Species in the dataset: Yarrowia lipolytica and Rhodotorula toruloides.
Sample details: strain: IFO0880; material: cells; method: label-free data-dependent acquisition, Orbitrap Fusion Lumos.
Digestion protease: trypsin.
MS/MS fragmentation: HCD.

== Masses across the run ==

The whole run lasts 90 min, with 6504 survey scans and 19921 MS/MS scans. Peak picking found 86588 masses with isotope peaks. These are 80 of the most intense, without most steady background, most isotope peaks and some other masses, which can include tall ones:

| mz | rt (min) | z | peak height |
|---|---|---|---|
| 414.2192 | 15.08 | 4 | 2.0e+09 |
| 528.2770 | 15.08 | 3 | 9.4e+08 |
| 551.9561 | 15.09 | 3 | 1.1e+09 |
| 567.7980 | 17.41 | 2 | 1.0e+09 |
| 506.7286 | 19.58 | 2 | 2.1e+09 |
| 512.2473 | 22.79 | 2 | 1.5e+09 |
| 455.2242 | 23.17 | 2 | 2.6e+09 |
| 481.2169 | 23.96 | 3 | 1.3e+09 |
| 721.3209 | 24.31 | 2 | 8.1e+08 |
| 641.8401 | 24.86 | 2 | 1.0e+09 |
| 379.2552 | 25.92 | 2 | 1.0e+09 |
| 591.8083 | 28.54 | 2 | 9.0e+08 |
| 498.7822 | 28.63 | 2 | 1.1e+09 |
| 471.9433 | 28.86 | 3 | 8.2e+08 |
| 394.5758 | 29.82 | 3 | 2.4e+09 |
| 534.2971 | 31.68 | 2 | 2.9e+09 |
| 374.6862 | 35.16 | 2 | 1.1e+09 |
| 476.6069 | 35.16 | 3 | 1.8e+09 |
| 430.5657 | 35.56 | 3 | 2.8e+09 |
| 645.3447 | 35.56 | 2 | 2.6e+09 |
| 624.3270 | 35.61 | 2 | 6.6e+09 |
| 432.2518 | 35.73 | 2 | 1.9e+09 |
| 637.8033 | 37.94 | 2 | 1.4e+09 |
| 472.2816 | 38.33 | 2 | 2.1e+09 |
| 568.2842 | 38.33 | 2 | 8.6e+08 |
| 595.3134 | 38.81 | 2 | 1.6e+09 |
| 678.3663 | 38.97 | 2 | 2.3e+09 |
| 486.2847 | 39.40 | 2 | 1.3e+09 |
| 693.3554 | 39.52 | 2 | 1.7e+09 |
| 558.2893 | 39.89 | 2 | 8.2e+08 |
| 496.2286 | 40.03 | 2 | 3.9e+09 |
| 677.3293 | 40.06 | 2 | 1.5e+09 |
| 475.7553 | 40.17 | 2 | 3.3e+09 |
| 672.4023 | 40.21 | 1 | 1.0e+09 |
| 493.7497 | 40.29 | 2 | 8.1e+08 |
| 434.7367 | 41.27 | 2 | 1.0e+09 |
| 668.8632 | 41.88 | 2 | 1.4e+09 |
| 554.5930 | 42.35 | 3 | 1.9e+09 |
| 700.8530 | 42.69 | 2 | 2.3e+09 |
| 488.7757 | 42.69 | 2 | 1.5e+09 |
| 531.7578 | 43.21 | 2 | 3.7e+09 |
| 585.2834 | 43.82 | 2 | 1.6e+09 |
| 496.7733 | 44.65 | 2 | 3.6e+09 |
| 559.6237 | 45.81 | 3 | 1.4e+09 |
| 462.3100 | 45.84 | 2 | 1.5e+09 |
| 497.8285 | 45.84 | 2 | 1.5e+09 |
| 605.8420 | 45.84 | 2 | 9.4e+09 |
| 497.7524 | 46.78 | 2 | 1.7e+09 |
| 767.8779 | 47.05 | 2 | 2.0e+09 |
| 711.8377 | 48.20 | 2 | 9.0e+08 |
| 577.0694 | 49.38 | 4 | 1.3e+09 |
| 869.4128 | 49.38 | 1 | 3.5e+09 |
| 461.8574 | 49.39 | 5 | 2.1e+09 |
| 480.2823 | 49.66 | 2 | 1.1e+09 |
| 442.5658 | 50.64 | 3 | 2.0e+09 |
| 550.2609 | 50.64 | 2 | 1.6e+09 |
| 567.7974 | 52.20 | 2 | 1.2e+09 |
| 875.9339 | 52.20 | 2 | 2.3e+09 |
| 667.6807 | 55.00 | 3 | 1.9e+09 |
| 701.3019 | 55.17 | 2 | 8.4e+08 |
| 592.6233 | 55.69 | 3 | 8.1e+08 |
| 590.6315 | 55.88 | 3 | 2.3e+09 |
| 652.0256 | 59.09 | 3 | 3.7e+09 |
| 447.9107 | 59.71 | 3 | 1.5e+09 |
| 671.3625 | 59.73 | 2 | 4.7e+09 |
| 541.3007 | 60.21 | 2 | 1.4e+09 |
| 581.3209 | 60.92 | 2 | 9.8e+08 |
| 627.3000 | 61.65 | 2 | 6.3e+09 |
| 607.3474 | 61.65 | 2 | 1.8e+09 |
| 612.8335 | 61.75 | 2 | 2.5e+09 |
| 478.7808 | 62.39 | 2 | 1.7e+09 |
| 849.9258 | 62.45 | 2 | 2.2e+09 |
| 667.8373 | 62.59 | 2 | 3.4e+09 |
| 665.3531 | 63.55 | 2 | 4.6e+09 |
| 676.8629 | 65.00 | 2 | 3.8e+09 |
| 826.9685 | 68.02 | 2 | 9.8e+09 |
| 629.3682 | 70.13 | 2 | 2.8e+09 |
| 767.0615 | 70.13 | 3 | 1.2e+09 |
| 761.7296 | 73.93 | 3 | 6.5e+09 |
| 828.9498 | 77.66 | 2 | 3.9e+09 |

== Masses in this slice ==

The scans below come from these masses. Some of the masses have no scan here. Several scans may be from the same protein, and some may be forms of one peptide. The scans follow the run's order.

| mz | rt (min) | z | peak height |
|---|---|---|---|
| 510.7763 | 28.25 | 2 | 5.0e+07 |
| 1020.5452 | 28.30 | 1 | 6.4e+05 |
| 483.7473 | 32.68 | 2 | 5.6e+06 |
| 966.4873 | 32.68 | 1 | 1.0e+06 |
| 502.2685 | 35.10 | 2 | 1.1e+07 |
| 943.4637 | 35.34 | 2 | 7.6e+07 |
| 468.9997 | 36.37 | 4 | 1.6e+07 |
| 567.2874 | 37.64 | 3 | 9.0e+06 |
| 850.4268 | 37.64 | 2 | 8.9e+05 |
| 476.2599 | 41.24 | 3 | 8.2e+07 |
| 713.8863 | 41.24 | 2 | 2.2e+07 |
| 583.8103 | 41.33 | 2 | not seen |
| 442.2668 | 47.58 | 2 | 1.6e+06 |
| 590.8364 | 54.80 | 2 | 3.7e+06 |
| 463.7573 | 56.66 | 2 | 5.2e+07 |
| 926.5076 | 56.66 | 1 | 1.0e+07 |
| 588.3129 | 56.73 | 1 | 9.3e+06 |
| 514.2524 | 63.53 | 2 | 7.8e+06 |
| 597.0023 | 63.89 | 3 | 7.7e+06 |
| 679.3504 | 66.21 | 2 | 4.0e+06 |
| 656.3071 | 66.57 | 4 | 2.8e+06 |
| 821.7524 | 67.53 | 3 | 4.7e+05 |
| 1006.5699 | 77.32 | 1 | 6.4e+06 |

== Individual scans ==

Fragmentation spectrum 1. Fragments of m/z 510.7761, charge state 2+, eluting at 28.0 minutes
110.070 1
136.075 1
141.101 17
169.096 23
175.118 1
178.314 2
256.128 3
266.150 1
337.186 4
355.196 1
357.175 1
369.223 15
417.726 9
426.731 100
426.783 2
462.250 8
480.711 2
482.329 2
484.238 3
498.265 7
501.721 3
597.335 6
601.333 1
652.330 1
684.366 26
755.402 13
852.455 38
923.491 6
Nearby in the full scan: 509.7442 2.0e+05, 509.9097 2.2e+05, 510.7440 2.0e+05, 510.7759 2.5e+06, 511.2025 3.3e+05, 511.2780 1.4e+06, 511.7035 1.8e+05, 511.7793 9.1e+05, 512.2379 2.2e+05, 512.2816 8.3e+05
Likeliest peptide: PAPASVEPPR (secure, 99%)
Protein: FGENESH: predicted gene_6.413 protein (FGENESH: predicted gene_6.413, A0A0K3CGG2)
Peaks accounted for: 175.118 (y1+), 369.223 (y3+), 498.265 (y4+), 597.335 (y5+), 684.366 (y6+), 755.402 (y7+), 852.455 (y8+), 426.731 (y8++), 923.491 (y9+), 462.250 (y9++), 169.096 (b2+), 266.150 (b3+), 337.186 (b4+), 652.330 (b7+), 417.726 (y8-H2O++), 141.101 (a2+), 256.128 (internal-PAS), 355.196 (internal-PASV), 484.238 (internal-PASVE)

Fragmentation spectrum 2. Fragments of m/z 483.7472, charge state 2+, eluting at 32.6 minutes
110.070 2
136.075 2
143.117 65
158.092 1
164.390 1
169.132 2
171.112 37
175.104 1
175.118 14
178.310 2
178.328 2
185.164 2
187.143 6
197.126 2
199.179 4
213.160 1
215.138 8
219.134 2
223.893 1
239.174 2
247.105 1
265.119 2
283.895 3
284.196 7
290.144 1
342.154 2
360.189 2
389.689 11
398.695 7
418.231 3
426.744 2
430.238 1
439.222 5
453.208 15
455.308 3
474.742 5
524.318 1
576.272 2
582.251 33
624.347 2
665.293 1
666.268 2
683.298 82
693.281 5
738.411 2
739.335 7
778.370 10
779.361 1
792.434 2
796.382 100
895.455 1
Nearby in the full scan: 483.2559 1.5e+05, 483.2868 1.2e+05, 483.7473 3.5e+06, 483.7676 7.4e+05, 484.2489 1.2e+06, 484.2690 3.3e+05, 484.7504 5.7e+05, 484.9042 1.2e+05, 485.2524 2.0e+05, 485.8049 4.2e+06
Likeliest peptide: AVLTEYDR (secure, 99%)
Protein: Pentafunctional AROM polypeptide (FGENESH: predicted gene_5.443, A0A0K3CEP5)
Peaks accounted for: 175.118 (y1+), 290.144 (y2+), 453.208 (y3+), 582.251 (y4+), 683.298 (y5+), 342.154 (y5++), 796.382 (y6+), 398.695 (y6++), 895.455 (y7+), 171.112 (b2+), 284.196 (b3+), 158.092 (y1-NH3+), 665.293 (y5-H2O+), 666.268 (y5-NH3+), 778.370 (y6-H2O+), 779.361 (y6-NH3+), 389.689 (y6-H2O++), 439.222 (y7-H2O++), 143.117 (a2+), 474.742 (prec-H2O++), 185.164 (internal-VL-CO), 187.143 (internal-LT-CO), 197.126 (internal-LT-H2O), 213.160 (internal-VL), 215.138 (internal-LT), 136.075 (imm. Y)

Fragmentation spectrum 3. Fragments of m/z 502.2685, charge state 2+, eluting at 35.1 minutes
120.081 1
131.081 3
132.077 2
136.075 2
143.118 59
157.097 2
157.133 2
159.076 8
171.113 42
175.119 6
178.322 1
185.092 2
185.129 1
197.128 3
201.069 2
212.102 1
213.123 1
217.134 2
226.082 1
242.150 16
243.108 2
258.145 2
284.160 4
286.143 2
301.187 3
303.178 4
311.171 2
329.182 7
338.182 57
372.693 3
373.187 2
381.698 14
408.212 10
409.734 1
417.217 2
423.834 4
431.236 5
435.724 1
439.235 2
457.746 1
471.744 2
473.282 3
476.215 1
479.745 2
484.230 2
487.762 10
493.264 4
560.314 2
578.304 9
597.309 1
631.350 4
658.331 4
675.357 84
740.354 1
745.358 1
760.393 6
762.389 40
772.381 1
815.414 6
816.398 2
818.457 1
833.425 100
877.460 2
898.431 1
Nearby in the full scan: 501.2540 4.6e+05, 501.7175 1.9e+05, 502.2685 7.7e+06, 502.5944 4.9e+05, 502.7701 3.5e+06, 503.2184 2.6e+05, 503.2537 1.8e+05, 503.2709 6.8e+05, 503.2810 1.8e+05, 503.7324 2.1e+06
Likeliest peptide: AVASPFQQR (secure, 99%)
Protein: Protein phosphatase (AAT19DRAFT_16463, A0A2T0A3E9)
Peaks accounted for: 175.119 (y1+), 303.178 (y2+), 431.236 (y3+), 578.304 (y4+), 675.357 (y5+), 338.182 (y5++), 762.389 (y6+), 381.698 (y6++), 833.425 (y7+), 417.217 (y7++), 171.113 (b2+), 242.150 (b3+), 329.182 (b4+), 658.331 (y5-NH3+), 745.358 (y6-NH3+), 372.693 (y6-H2O++), 373.187 (y6-NH3++), 815.414 (y7-H2O+), 816.398 (y7-NH3+), 408.212 (y7-H2O++), 457.746 (y8-H2O++), 311.171 (b4-H2O+), 143.118 (a2+), 301.187 (a4+), 493.264 (prec-H2O++), 131.081 (internal-AS-CO), 157.097 (internal-SP-CO), 159.076 (internal-AS), 185.092 (internal-SP), 258.145 (internal-VAS), 120.081 (imm. F)

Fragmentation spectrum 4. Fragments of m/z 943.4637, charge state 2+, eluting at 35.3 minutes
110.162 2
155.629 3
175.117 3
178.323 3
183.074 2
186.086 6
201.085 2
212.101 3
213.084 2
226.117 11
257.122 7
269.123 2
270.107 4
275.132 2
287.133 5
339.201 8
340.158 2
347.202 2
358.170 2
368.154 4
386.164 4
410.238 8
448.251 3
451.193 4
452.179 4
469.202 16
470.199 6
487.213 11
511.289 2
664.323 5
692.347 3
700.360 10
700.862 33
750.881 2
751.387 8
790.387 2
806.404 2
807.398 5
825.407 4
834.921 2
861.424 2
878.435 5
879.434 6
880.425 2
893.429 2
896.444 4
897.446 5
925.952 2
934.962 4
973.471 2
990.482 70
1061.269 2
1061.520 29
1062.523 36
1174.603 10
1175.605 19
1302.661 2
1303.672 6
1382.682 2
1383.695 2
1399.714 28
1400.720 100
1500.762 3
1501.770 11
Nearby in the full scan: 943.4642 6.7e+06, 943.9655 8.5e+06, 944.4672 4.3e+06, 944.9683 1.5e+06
Likeliest peptide: EAGQTPQLAPTQSETTAR (secure, 99%)
Protein: FGENESH: predicted gene_3.244 protein (FGENESH: predicted gene_3.244, A0A0K3CBC3)
Peaks accounted for: 175.117 (y1+), 347.202 (y3+), 448.251 (y4+), 664.323 (y6+), 893.429 (y8+), 990.482 (y9+), 1061.520 (y10+), 1174.603 (y11+), 1302.661 (y12+), 1399.714 (y13+), 700.360 (y13++), 1500.762 (y14+), 750.881 (y14++), 201.085 (b2+), 386.164 (b4+), 487.213 (b5+), 825.407 (b8+), 896.444 (b9+), 1382.682 (y13-NH3+), 806.404 (y15-NH3++), 183.074 (b2-H2O+), 368.154 (b4-H2O+), 469.202 (b5-H2O+), 807.398 (b8-H2O+), 878.435 (b9-H2O+), 358.170 (a4+), 186.086 (internal-GQ), 226.117 (internal-PQ), 257.122 (internal-AGQ), 269.123 (internal-GQT-H2O), 287.133 (internal-GQT), 339.201 (internal-PQL), 410.238 (internal-PQLA), 1062.523 (y10+ isotope), 1383.695 (y13-NH3+ isotope)

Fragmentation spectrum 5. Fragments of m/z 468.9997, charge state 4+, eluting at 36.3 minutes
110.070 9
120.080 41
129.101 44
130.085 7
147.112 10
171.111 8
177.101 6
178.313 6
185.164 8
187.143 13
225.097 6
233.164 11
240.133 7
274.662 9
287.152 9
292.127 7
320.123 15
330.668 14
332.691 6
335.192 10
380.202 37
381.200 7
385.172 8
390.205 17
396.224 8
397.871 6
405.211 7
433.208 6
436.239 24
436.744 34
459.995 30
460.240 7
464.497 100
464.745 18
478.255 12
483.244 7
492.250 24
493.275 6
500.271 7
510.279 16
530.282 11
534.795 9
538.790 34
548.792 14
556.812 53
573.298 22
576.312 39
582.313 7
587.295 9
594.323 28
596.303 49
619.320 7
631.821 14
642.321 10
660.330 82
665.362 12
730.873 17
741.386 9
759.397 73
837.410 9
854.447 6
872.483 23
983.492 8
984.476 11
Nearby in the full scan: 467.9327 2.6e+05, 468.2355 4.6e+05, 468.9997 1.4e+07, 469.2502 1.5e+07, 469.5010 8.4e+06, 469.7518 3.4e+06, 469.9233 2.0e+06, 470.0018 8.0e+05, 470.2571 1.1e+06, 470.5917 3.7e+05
Likeliest peptide: QGVKPTAN(deam)GFIVSHTSTK (secure, 99%)
Protein: Pentafunctional AROM polypeptide (FGENESH: predicted gene_5.443, A0A0K3CEP5)
Peaks accounted for: 147.112 (y1+), 335.192 (y3+), 436.239 (y4+), 573.298 (y5+), 287.152 (y5++), 660.330 (y6+), 330.668 (y6++), 759.397 (y7+), 380.202 (y7++), 872.483 (y8+), 436.744 (y8++), 510.279 (y9++), 538.790 (y10++), 596.303 (y11++), 397.871 (y11+++), 631.821 (y12++), 730.873 (y14++), 530.282 (y15+++), 582.313 (y17+++), 129.101 (y1-H2O+), 130.085 (y1-NH3+), 642.321 (y6-H2O+), 741.386 (y7-H2O+), 587.295 (y11-H2O++), 396.224 (b4-NH3+), 493.275 (b5-NH3+), 594.323 (b6-NH3+), 665.362 (b7-NH3+), 332.691 (b7-H2O++), 390.205 (b8-H2O++), 837.410 (b9-NH3+), 983.492 (b10-H2O+), 984.476 (b10-NH3+), 492.250 (b10-H2O++), 548.792 (b11-H2O++), 464.497 (prec-H2O++++), 464.745 (prec-NH3++++), 225.097 (internal-SH), 320.123 (internal-N(deam)GF), 385.172 (internal-PTAN(deam)), 433.208 (internal-N(deam)GFI), 110.070 (imm. H), 120.080 (imm. F)

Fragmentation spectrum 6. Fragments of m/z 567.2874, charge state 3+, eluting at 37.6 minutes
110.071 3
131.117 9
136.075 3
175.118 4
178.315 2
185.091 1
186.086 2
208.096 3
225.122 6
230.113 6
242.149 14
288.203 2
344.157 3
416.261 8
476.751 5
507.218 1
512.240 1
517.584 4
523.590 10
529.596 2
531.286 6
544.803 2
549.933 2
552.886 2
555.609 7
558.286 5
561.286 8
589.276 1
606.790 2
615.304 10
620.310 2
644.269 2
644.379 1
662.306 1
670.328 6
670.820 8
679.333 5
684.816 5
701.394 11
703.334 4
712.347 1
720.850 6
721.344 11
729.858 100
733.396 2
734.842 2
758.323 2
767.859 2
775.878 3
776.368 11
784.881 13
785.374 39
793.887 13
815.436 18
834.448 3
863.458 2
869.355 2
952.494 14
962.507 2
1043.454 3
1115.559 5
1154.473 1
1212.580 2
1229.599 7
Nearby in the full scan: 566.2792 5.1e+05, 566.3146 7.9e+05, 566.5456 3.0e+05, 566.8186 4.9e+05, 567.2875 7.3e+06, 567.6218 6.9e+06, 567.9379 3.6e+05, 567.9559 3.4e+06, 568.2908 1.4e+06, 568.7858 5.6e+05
Likeliest peptide: IQTQNYHNGLDQLR (secure, 99%)
Protein: Glycerophosphoryl diester phosphodiesterase (Rt10032_c07g3093, A0A511KGL9)
Peaks accounted for: 175.118 (y1+), 288.203 (y2+), 416.261 (y3+), 531.286 (y4+), 701.394 (y6+), 815.436 (y7+), 952.494 (y8+), 476.751 (y8++), 1115.559 (y9+), 558.286 (y9++), 1229.599 (y10+), 615.304 (y10++), 679.333 (y11++), 729.858 (y12++), 793.887 (y13++), 529.596 (y13+++), 242.149 (b2+), 1212.580 (y10-NH3+), 606.790 (y10-NH3++), 670.328 (y11-H2O++), 670.820 (y11-NH3++), 720.850 (y12-H2O++), 721.344 (y12-NH3++), 784.881 (y13-H2O++), 785.374 (y13-NH3++), 225.122 (b2-NH3+), 561.286 (prec-H2O+++), 230.113 (internal-QT), 344.157 (internal-TQN), 507.218 (internal-TQNY), 110.071 (imm. H), 136.075 (imm. Y)

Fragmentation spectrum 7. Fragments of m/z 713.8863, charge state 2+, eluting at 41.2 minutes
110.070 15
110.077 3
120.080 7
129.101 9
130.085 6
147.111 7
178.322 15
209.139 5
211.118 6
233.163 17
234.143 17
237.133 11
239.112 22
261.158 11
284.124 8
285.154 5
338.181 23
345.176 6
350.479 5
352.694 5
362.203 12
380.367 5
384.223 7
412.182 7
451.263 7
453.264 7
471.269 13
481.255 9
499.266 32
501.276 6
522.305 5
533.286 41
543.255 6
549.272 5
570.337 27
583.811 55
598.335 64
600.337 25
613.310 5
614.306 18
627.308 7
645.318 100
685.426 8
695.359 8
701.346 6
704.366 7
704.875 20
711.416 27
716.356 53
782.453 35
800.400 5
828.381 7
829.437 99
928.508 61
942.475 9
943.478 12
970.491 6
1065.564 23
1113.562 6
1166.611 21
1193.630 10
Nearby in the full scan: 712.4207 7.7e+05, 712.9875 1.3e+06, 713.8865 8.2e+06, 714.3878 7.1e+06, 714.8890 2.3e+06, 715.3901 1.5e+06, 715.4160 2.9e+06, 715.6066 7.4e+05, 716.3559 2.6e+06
Likeliest peptide: FITHVIAPGEQSK (secure, 99%)
Protein: Pentafunctional AROM polypeptide (FGENESH: predicted gene_5.443, A0A0K3CEP5)
Peaks accounted for: 147.111 (y1+), 234.143 (y2+), 645.318 (y6+), 716.356 (y7+), 829.437 (y8+), 928.508 (y9+), 1166.611 (y11+), 583.811 (y11++), 261.158 (b2+), 362.203 (b3+), 499.266 (b4+), 598.335 (b5+), 711.416 (b6+), 782.453 (b7+), 1065.564 (b10+), 533.286 (b10++), 1193.630 (b11+), 129.101 (y1-H2O+), 130.085 (y1-NH3+), 345.176 (y3-NH3+), 627.308 (y6-H2O+), 481.255 (b4-H2O+), 233.163 (a2+), 471.269 (a4+), 570.337 (a5+), 704.875 (prec-H2O++), 209.139 (internal-HV-CO), 211.118 (internal-TH-CO), 237.133 (internal-HV), 239.112 (internal-TH), 284.124 (internal-PGE), 338.181 (internal-THV), 412.182 (internal-PGEQ), 451.263 (internal-ITHV), 110.070 (imm. H), 120.080 (imm. F)

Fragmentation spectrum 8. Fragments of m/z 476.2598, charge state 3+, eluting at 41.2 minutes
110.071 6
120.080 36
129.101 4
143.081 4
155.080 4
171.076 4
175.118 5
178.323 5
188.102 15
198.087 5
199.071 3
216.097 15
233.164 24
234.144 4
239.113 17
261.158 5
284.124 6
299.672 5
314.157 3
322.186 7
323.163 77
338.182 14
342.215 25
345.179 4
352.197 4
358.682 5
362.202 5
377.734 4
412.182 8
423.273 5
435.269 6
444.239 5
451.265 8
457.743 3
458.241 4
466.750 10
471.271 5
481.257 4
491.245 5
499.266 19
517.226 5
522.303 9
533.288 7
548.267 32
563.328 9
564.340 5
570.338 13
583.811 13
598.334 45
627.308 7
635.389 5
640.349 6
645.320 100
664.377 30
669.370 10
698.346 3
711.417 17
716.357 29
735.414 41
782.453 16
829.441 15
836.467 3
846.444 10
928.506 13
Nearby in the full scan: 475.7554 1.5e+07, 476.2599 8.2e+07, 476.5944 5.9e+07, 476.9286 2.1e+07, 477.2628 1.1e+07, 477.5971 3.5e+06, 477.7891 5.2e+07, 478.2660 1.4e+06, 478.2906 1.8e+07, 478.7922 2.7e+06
The same neutral mass as scan 7, at another charge and at about the same time. The peaks in common include that scan's b7+, b10++, y2+, y6+, y7+, y8+, y9+ and y11++.
Likeliest peptide: FITHVIAPGEQSK (secure, 99%)
Protein: Pentafunctional AROM polypeptide (FGENESH: predicted gene_5.443, A0A0K3CEP5)
Peaks accounted for: 234.144 (y2+), 491.245 (y4+), 548.267 (y5+), 645.320 (y6+), 323.163 (y6++), 716.357 (y7+), 358.682 (y7++), 829.441 (y8+), 928.506 (y9+), 583.811 (y11++), 640.349 (y12++), 261.158 (b2+), 362.202 (b3+), 499.266 (b4+), 598.334 (b5+), 299.672 (b5++), 711.417 (b6+), 782.453 (b7+), 533.288 (b10++), 129.101 (y1-H2O+), 345.179 (y3-NH3+), 627.308 (y6-H2O+), 314.157 (y6-H2O++), 698.346 (y7-H2O+), 481.257 (b4-H2O+), 233.164 (a2+), 471.271 (a4+), 570.338 (a5+), 155.080 (internal-PG), 239.113 (internal-TH), 284.124 (internal-PGE), 338.182 (internal-THV), 352.197 (internal-ITH), 412.182 (internal-PGEQ), 451.265 (internal-ITHV), 110.071 (imm. H), 120.080 (imm. F)
Another precursor seems to contribute: NTATQLFR [z=2] - 175.118 (y1+), 216.097 (b2+), 322.186 (y2+), 435.269 (y3+), 563.328 (y4+), 664.377 (y5+), 735.414 (y6+)

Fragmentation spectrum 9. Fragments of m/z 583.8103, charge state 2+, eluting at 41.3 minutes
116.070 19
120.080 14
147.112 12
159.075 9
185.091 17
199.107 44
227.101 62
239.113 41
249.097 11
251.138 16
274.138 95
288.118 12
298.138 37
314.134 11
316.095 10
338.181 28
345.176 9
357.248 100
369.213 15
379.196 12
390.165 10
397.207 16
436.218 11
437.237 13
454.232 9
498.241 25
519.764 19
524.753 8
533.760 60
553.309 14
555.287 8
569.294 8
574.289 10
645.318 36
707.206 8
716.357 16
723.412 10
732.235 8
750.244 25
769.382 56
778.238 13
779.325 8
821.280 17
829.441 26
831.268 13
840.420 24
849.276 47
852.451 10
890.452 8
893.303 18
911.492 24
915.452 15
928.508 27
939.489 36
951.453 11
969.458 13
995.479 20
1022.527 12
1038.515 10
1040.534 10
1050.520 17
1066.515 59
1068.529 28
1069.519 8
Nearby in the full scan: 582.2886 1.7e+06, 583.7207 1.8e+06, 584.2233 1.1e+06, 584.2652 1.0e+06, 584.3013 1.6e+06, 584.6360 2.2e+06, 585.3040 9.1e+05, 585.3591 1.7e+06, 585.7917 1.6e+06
Relative to scan 8, the neutral mass is about 260.15 Da lighter. Shared peaks include scan 8's y6+, y7+, y8+ and y9+. Shifted by that mass: scan 8's b4+ to 239.113 (b2+ here), b5+ to 338.181 (b3+ here).
Likeliest peptide: THVIAPGEQSK (secure, 99%)
Protein: Pentafunctional AROM polypeptide (FGENESH: predicted gene_5.443, A0A0K3CEP5)
Peaks accounted for: 147.112 (y1+), 645.318 (y6+), 716.357 (y7+), 829.441 (y8+), 928.508 (y9+), 239.113 (b2+), 338.181 (b3+), 345.176 (y3-NH3+)

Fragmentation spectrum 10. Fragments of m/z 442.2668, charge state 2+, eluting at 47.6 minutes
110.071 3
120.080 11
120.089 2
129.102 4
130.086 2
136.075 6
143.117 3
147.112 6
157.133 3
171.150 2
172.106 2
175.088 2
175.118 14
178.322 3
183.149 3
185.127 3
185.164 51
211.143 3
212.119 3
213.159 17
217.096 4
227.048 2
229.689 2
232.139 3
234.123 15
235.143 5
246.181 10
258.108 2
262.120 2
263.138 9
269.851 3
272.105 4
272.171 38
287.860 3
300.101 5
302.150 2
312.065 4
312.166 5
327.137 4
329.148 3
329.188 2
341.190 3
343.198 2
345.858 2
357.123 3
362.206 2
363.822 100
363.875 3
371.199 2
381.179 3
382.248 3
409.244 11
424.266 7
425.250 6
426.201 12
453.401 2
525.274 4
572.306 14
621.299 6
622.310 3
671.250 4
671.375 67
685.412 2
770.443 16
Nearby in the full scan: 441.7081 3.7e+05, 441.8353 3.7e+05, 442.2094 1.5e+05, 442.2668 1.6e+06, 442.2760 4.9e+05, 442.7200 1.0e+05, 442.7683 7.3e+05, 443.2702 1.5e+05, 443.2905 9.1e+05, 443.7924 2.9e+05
Likeliest peptide: LVVYYVK (secure, 99%)
Protein: FGENESH: predicted gene_3.244 protein (FGENESH: predicted gene_3.244, A0A0K3CBC3)
Peaks accounted for: 147.112 (y1+), 246.181 (y2+), 409.244 (y3+), 572.306 (y4+), 671.375 (y5+), 770.443 (y6+), 213.159 (b2+), 129.102 (y1-H2O+), 130.086 (y1-NH3+), 185.164 (a2+), 362.206 (internal-VVY), 426.201 (internal-VYY), 136.075 (imm. Y)

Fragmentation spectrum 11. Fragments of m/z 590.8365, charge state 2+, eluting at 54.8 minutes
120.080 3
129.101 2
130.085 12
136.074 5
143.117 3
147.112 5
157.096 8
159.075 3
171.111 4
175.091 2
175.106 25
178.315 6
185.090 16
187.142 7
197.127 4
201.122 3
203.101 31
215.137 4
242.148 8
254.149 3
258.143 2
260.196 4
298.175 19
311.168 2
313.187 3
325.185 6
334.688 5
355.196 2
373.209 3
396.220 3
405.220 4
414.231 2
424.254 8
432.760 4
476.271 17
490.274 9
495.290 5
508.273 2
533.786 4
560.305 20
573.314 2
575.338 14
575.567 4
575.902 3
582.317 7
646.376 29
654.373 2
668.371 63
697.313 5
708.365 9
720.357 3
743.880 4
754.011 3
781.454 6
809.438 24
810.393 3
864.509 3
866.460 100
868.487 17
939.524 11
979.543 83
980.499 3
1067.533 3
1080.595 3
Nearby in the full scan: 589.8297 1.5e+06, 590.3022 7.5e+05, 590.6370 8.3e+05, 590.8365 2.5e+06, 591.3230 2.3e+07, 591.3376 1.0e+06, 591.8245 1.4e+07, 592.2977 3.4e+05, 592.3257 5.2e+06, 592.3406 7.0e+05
Likeliest peptide: AAVASLPPLEGR (favoured, 70%)
Protein: Pentafunctional AROM polypeptide (FGENESH: predicted gene_5.443, A0A0K3CEP5), if the peptide is right
Peaks accounted for: 668.371 (y6+), 334.688 (y6++), 781.454 (y7+), 868.487 (y8+), 939.524 (y9+), 242.148 (b3+), 313.187 (b4+), 495.290 (b6-H2O+), 582.317 (prec-NH3++)

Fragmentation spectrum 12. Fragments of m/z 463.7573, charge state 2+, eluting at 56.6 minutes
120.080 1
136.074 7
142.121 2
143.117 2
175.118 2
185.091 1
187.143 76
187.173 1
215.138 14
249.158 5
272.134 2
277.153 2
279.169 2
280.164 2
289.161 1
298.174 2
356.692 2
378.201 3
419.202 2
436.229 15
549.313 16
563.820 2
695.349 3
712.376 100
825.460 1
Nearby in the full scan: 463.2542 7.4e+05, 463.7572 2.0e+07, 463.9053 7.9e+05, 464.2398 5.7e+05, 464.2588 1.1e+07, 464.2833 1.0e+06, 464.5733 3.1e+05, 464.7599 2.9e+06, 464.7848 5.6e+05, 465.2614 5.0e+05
Likeliest peptide: TIYLFNR (secure, 99%)
Protein: Pentafunctional AROM polypeptide (FGENESH: predicted gene_5.443, A0A0K3CEP5)
Peaks accounted for: 175.118 (y1+), 289.161 (y2+), 436.229 (y3+), 549.313 (y4+), 712.376 (y5+), 356.692 (y5++), 825.460 (y6+), 215.138 (b2+), 378.201 (b3+), 272.134 (y2-NH3+), 419.202 (y3-NH3+), 695.349 (y5-NH3+), 187.143 (a2+), 249.158 (internal-IY-CO), 277.153 (internal-IY), 120.080 (imm. F), 136.074 (imm. Y)

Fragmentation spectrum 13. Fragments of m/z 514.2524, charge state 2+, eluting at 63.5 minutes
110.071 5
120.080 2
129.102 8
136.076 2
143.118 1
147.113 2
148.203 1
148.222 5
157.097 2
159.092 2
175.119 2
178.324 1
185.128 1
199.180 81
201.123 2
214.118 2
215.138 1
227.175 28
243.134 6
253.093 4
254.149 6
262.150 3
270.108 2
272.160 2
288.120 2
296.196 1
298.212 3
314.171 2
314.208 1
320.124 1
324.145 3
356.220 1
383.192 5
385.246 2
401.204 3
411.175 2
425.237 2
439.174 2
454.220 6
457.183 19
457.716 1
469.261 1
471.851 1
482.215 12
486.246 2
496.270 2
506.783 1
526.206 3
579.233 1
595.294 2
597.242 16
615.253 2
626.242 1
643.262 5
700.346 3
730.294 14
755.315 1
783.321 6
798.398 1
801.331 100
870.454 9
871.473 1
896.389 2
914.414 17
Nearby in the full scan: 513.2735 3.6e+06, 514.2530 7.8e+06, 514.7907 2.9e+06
Likeliest peptide: IIASWHDW (secure, 99%)
Protein: Pentafunctional AROM polypeptide (FGENESH: predicted gene_5.443, A0A0K3CEP5)
Peaks accounted for: 320.124 (y2+), 457.183 (y3+), 643.262 (y4+), 730.294 (y5+), 801.331 (y6+), 914.414 (y7+), 227.175 (b2+), 298.212 (b3+), 385.246 (b4+), 439.174 (y3-H2O+), 783.321 (y6-H2O+), 199.180 (a2+), 185.128 (internal-IA), 253.093 (internal-HD), 254.149 (internal-IAS-H2O), 272.160 (internal-IAS), 324.145 (internal-WH), 411.175 (internal-SWH), 482.215 (internal-ASWH), 526.206 (internal-SWHD), 110.071 (imm. H), 159.092 (imm. W)

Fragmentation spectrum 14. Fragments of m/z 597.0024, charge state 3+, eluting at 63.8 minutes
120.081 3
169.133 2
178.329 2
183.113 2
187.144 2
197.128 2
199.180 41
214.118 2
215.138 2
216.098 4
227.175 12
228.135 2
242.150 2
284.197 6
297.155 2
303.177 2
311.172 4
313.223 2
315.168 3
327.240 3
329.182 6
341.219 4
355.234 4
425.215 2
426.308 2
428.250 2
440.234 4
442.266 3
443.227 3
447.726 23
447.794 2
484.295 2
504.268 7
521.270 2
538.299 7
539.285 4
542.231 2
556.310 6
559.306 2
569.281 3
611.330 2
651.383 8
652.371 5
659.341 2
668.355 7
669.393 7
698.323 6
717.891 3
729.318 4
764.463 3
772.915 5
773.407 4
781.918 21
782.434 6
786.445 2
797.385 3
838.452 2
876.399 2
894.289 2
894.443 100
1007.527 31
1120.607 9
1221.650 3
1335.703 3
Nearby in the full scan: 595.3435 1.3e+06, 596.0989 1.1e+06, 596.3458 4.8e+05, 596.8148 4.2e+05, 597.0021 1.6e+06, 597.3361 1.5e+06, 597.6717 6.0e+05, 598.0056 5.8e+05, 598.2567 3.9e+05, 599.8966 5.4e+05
Likeliest peptide: LIGAVNTIIPVEEHGAR (secure, 99%)
Protein: Pentafunctional AROM polypeptide (FGENESH: predicted gene_5.443, A0A0K3CEP5)
Peaks accounted for: 303.177 (y3+), 440.234 (y4+), 569.281 (y5+), 698.323 (y6+), 797.385 (y7+), 894.443 (y8+), 447.726 (y8++), 1007.527 (y9+), 504.268 (y9++), 1120.607 (y10+), 1221.650 (y11+), 611.330 (y11++), 1335.703 (y12+), 668.355 (y12++), 717.891 (y13++), 781.918 (y15++), 838.452 (y16++), 559.306 (y16+++), 227.175 (b2+), 284.197 (b3+), 355.234 (b4+), 669.393 (b7+), 772.915 (y15-H2O++), 773.407 (y15-NH3++), 651.383 (b7-H2O+), 652.371 (b7-NH3+), 764.463 (b8-H2O+), 199.180 (a2+), 327.240 (a4+), 169.133 (internal-PV-CO), 187.144 (internal-TI-CO), 197.128 (internal-PV), 214.118 (internal-VN), 215.138 (internal-TI), 216.098 (internal-NT), 228.135 (internal-GAV), 242.150 (internal-IGA), 297.155 (internal-VNT-H2O), 311.172 (internal-NTI-H2O), 315.168 (internal-VNT), 329.182 (internal-NTI), 341.219 (internal-IGAV), 428.250 (internal-VNTI), 442.266 (internal-NTII)

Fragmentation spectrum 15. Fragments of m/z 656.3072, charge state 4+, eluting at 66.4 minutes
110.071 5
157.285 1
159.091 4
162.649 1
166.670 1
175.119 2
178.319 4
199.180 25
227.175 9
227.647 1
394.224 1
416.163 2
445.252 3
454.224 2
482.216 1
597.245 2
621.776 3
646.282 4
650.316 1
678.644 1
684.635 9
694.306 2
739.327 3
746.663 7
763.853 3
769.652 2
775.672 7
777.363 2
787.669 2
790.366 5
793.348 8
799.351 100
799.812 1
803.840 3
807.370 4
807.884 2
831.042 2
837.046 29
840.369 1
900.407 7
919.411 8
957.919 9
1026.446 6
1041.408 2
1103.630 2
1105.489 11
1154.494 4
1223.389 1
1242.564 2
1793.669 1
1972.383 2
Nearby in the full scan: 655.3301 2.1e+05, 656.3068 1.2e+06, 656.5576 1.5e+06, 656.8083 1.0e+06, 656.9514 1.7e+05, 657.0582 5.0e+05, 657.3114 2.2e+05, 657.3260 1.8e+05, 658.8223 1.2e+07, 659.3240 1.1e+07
Likeliest peptide: IIASWHDWSGNLHWESEEAAQR (secure, 99%)
Protein: Pentafunctional AROM polypeptide (FGENESH: predicted gene_5.443, A0A0K3CEP5)
Peaks accounted for: 175.119 (y1+), 445.252 (y4+), 790.366 (y7+), 919.411 (y8+), 1105.489 (y9+), 621.776 (y10++), 763.853 (y13++), 807.370 (y14++), 900.407 (y15++), 957.919 (y16++), 1026.446 (y17++), 684.635 (y17+++), 746.663 (y18+++), 775.672 (y19+++), 799.351 (y20+++), 837.046 (y21+++), 227.175 (b2+), 1154.494 (y19-NH3++), 199.180 (a2+), 482.216 (internal-ASWH), 110.071 (imm. H), 159.091 (imm. W)

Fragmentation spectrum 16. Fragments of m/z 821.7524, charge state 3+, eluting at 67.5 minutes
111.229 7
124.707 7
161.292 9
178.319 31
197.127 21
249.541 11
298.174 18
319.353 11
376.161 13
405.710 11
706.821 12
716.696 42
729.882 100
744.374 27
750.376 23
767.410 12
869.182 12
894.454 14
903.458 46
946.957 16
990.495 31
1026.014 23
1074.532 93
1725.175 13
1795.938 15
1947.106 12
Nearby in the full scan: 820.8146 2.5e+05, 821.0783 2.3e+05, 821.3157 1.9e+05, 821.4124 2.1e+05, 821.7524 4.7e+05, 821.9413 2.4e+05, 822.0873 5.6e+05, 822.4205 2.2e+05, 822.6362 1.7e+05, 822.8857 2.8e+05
Likeliest peptide: no confident match

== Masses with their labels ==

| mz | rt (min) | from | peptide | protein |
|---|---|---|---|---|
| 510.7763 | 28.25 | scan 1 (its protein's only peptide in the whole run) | PAPASVEPPR | FGENESH: predicted gene_6.413 protein (A0A0K3CGG2) (rests on one peptide) |
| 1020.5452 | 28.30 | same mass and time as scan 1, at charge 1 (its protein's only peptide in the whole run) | PAPASVEPPR | FGENESH: predicted gene_6.413 protein (A0A0K3CGG2) (rests on one peptide) |
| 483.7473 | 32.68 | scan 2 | AVLTEYDR | Pentafunctional AROM polypeptide (A0A0K3CEP5) |
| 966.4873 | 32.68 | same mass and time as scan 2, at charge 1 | AVLTEYDR | Pentafunctional AROM polypeptide (A0A0K3CEP5) |
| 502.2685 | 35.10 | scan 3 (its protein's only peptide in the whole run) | AVASPFQQR | Protein phosphatase (A0A2T0A3E9) (rests on one peptide) |
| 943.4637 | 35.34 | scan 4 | EAGQTPQLAPTQSETTAR | FGENESH: predicted gene_3.244 protein (A0A0K3CBC3) |
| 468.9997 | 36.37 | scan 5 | QGVKPTAN(deam)GFIVSHTSTK | Pentafunctional AROM polypeptide (A0A0K3CEP5) |
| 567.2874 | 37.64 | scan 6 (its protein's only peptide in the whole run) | IQTQNYHNGLDQLR | Glycerophosphoryl diester phosphodiesterase (A0A511KGL9) (rests on one peptide) |
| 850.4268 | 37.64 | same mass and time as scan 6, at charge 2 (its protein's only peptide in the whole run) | IQTQNYHNGLDQLR | Glycerophosphoryl diester phosphodiesterase (A0A511KGL9) (rests on one peptide) |
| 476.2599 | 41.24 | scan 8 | FITHVIAPGEQSK | Pentafunctional AROM polypeptide (A0A0K3CEP5) |
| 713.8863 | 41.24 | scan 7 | FITHVIAPGEQSK | Pentafunctional AROM polypeptide (A0A0K3CEP5) |
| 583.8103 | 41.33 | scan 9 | THVIAPGEQSK | Pentafunctional AROM polypeptide (A0A0K3CEP5) |
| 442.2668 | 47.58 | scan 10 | LVVYYVK | FGENESH: predicted gene_3.244 protein (A0A0K3CBC3) |
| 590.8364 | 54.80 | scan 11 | AAVASLPPLEGR (uncertain) | Pentafunctional AROM polypeptide (A0A0K3CEP5), if the peptide is right |
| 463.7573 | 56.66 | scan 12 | TIYLFNR | Pentafunctional AROM polypeptide (A0A0K3CEP5) |
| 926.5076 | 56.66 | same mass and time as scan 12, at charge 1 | TIYLFNR | Pentafunctional AROM polypeptide (A0A0K3CEP5) |
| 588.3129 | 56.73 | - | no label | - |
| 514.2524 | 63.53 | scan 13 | IIASWHDW | Pentafunctional AROM polypeptide (A0A0K3CEP5) |
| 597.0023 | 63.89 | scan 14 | LIGAVNTIIPVEEHGAR | Pentafunctional AROM polypeptide (A0A0K3CEP5) |
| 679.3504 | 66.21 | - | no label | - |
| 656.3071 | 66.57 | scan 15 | IIASWHDWSGNLHWESEEAAQR | Pentafunctional AROM polypeptide (A0A0K3CEP5) |
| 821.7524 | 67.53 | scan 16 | no label | - |
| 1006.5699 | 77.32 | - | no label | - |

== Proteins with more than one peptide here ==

- Scans 2, 5, 7, 8, 9, 12, 13, 14 and 15: 8 peptides of Pentafunctional AROM polypeptide (FGENESH: predicted gene_5.443, A0A0K3CEP5). These scans cover residues 77-89, 1057-1074, 1232-1253, 1423-1439, 1494-1500 and 1626-1633 of its 1635 residues. Scan 11 may belong here too.
- Scans 4 and 10: 2 peptides of FGENESH: predicted gene_3.244 protein (FGENESH: predicted gene_3.244, A0A0K3CBC3). These scans cover residues 581-587 and 763-780 of its 891 residues.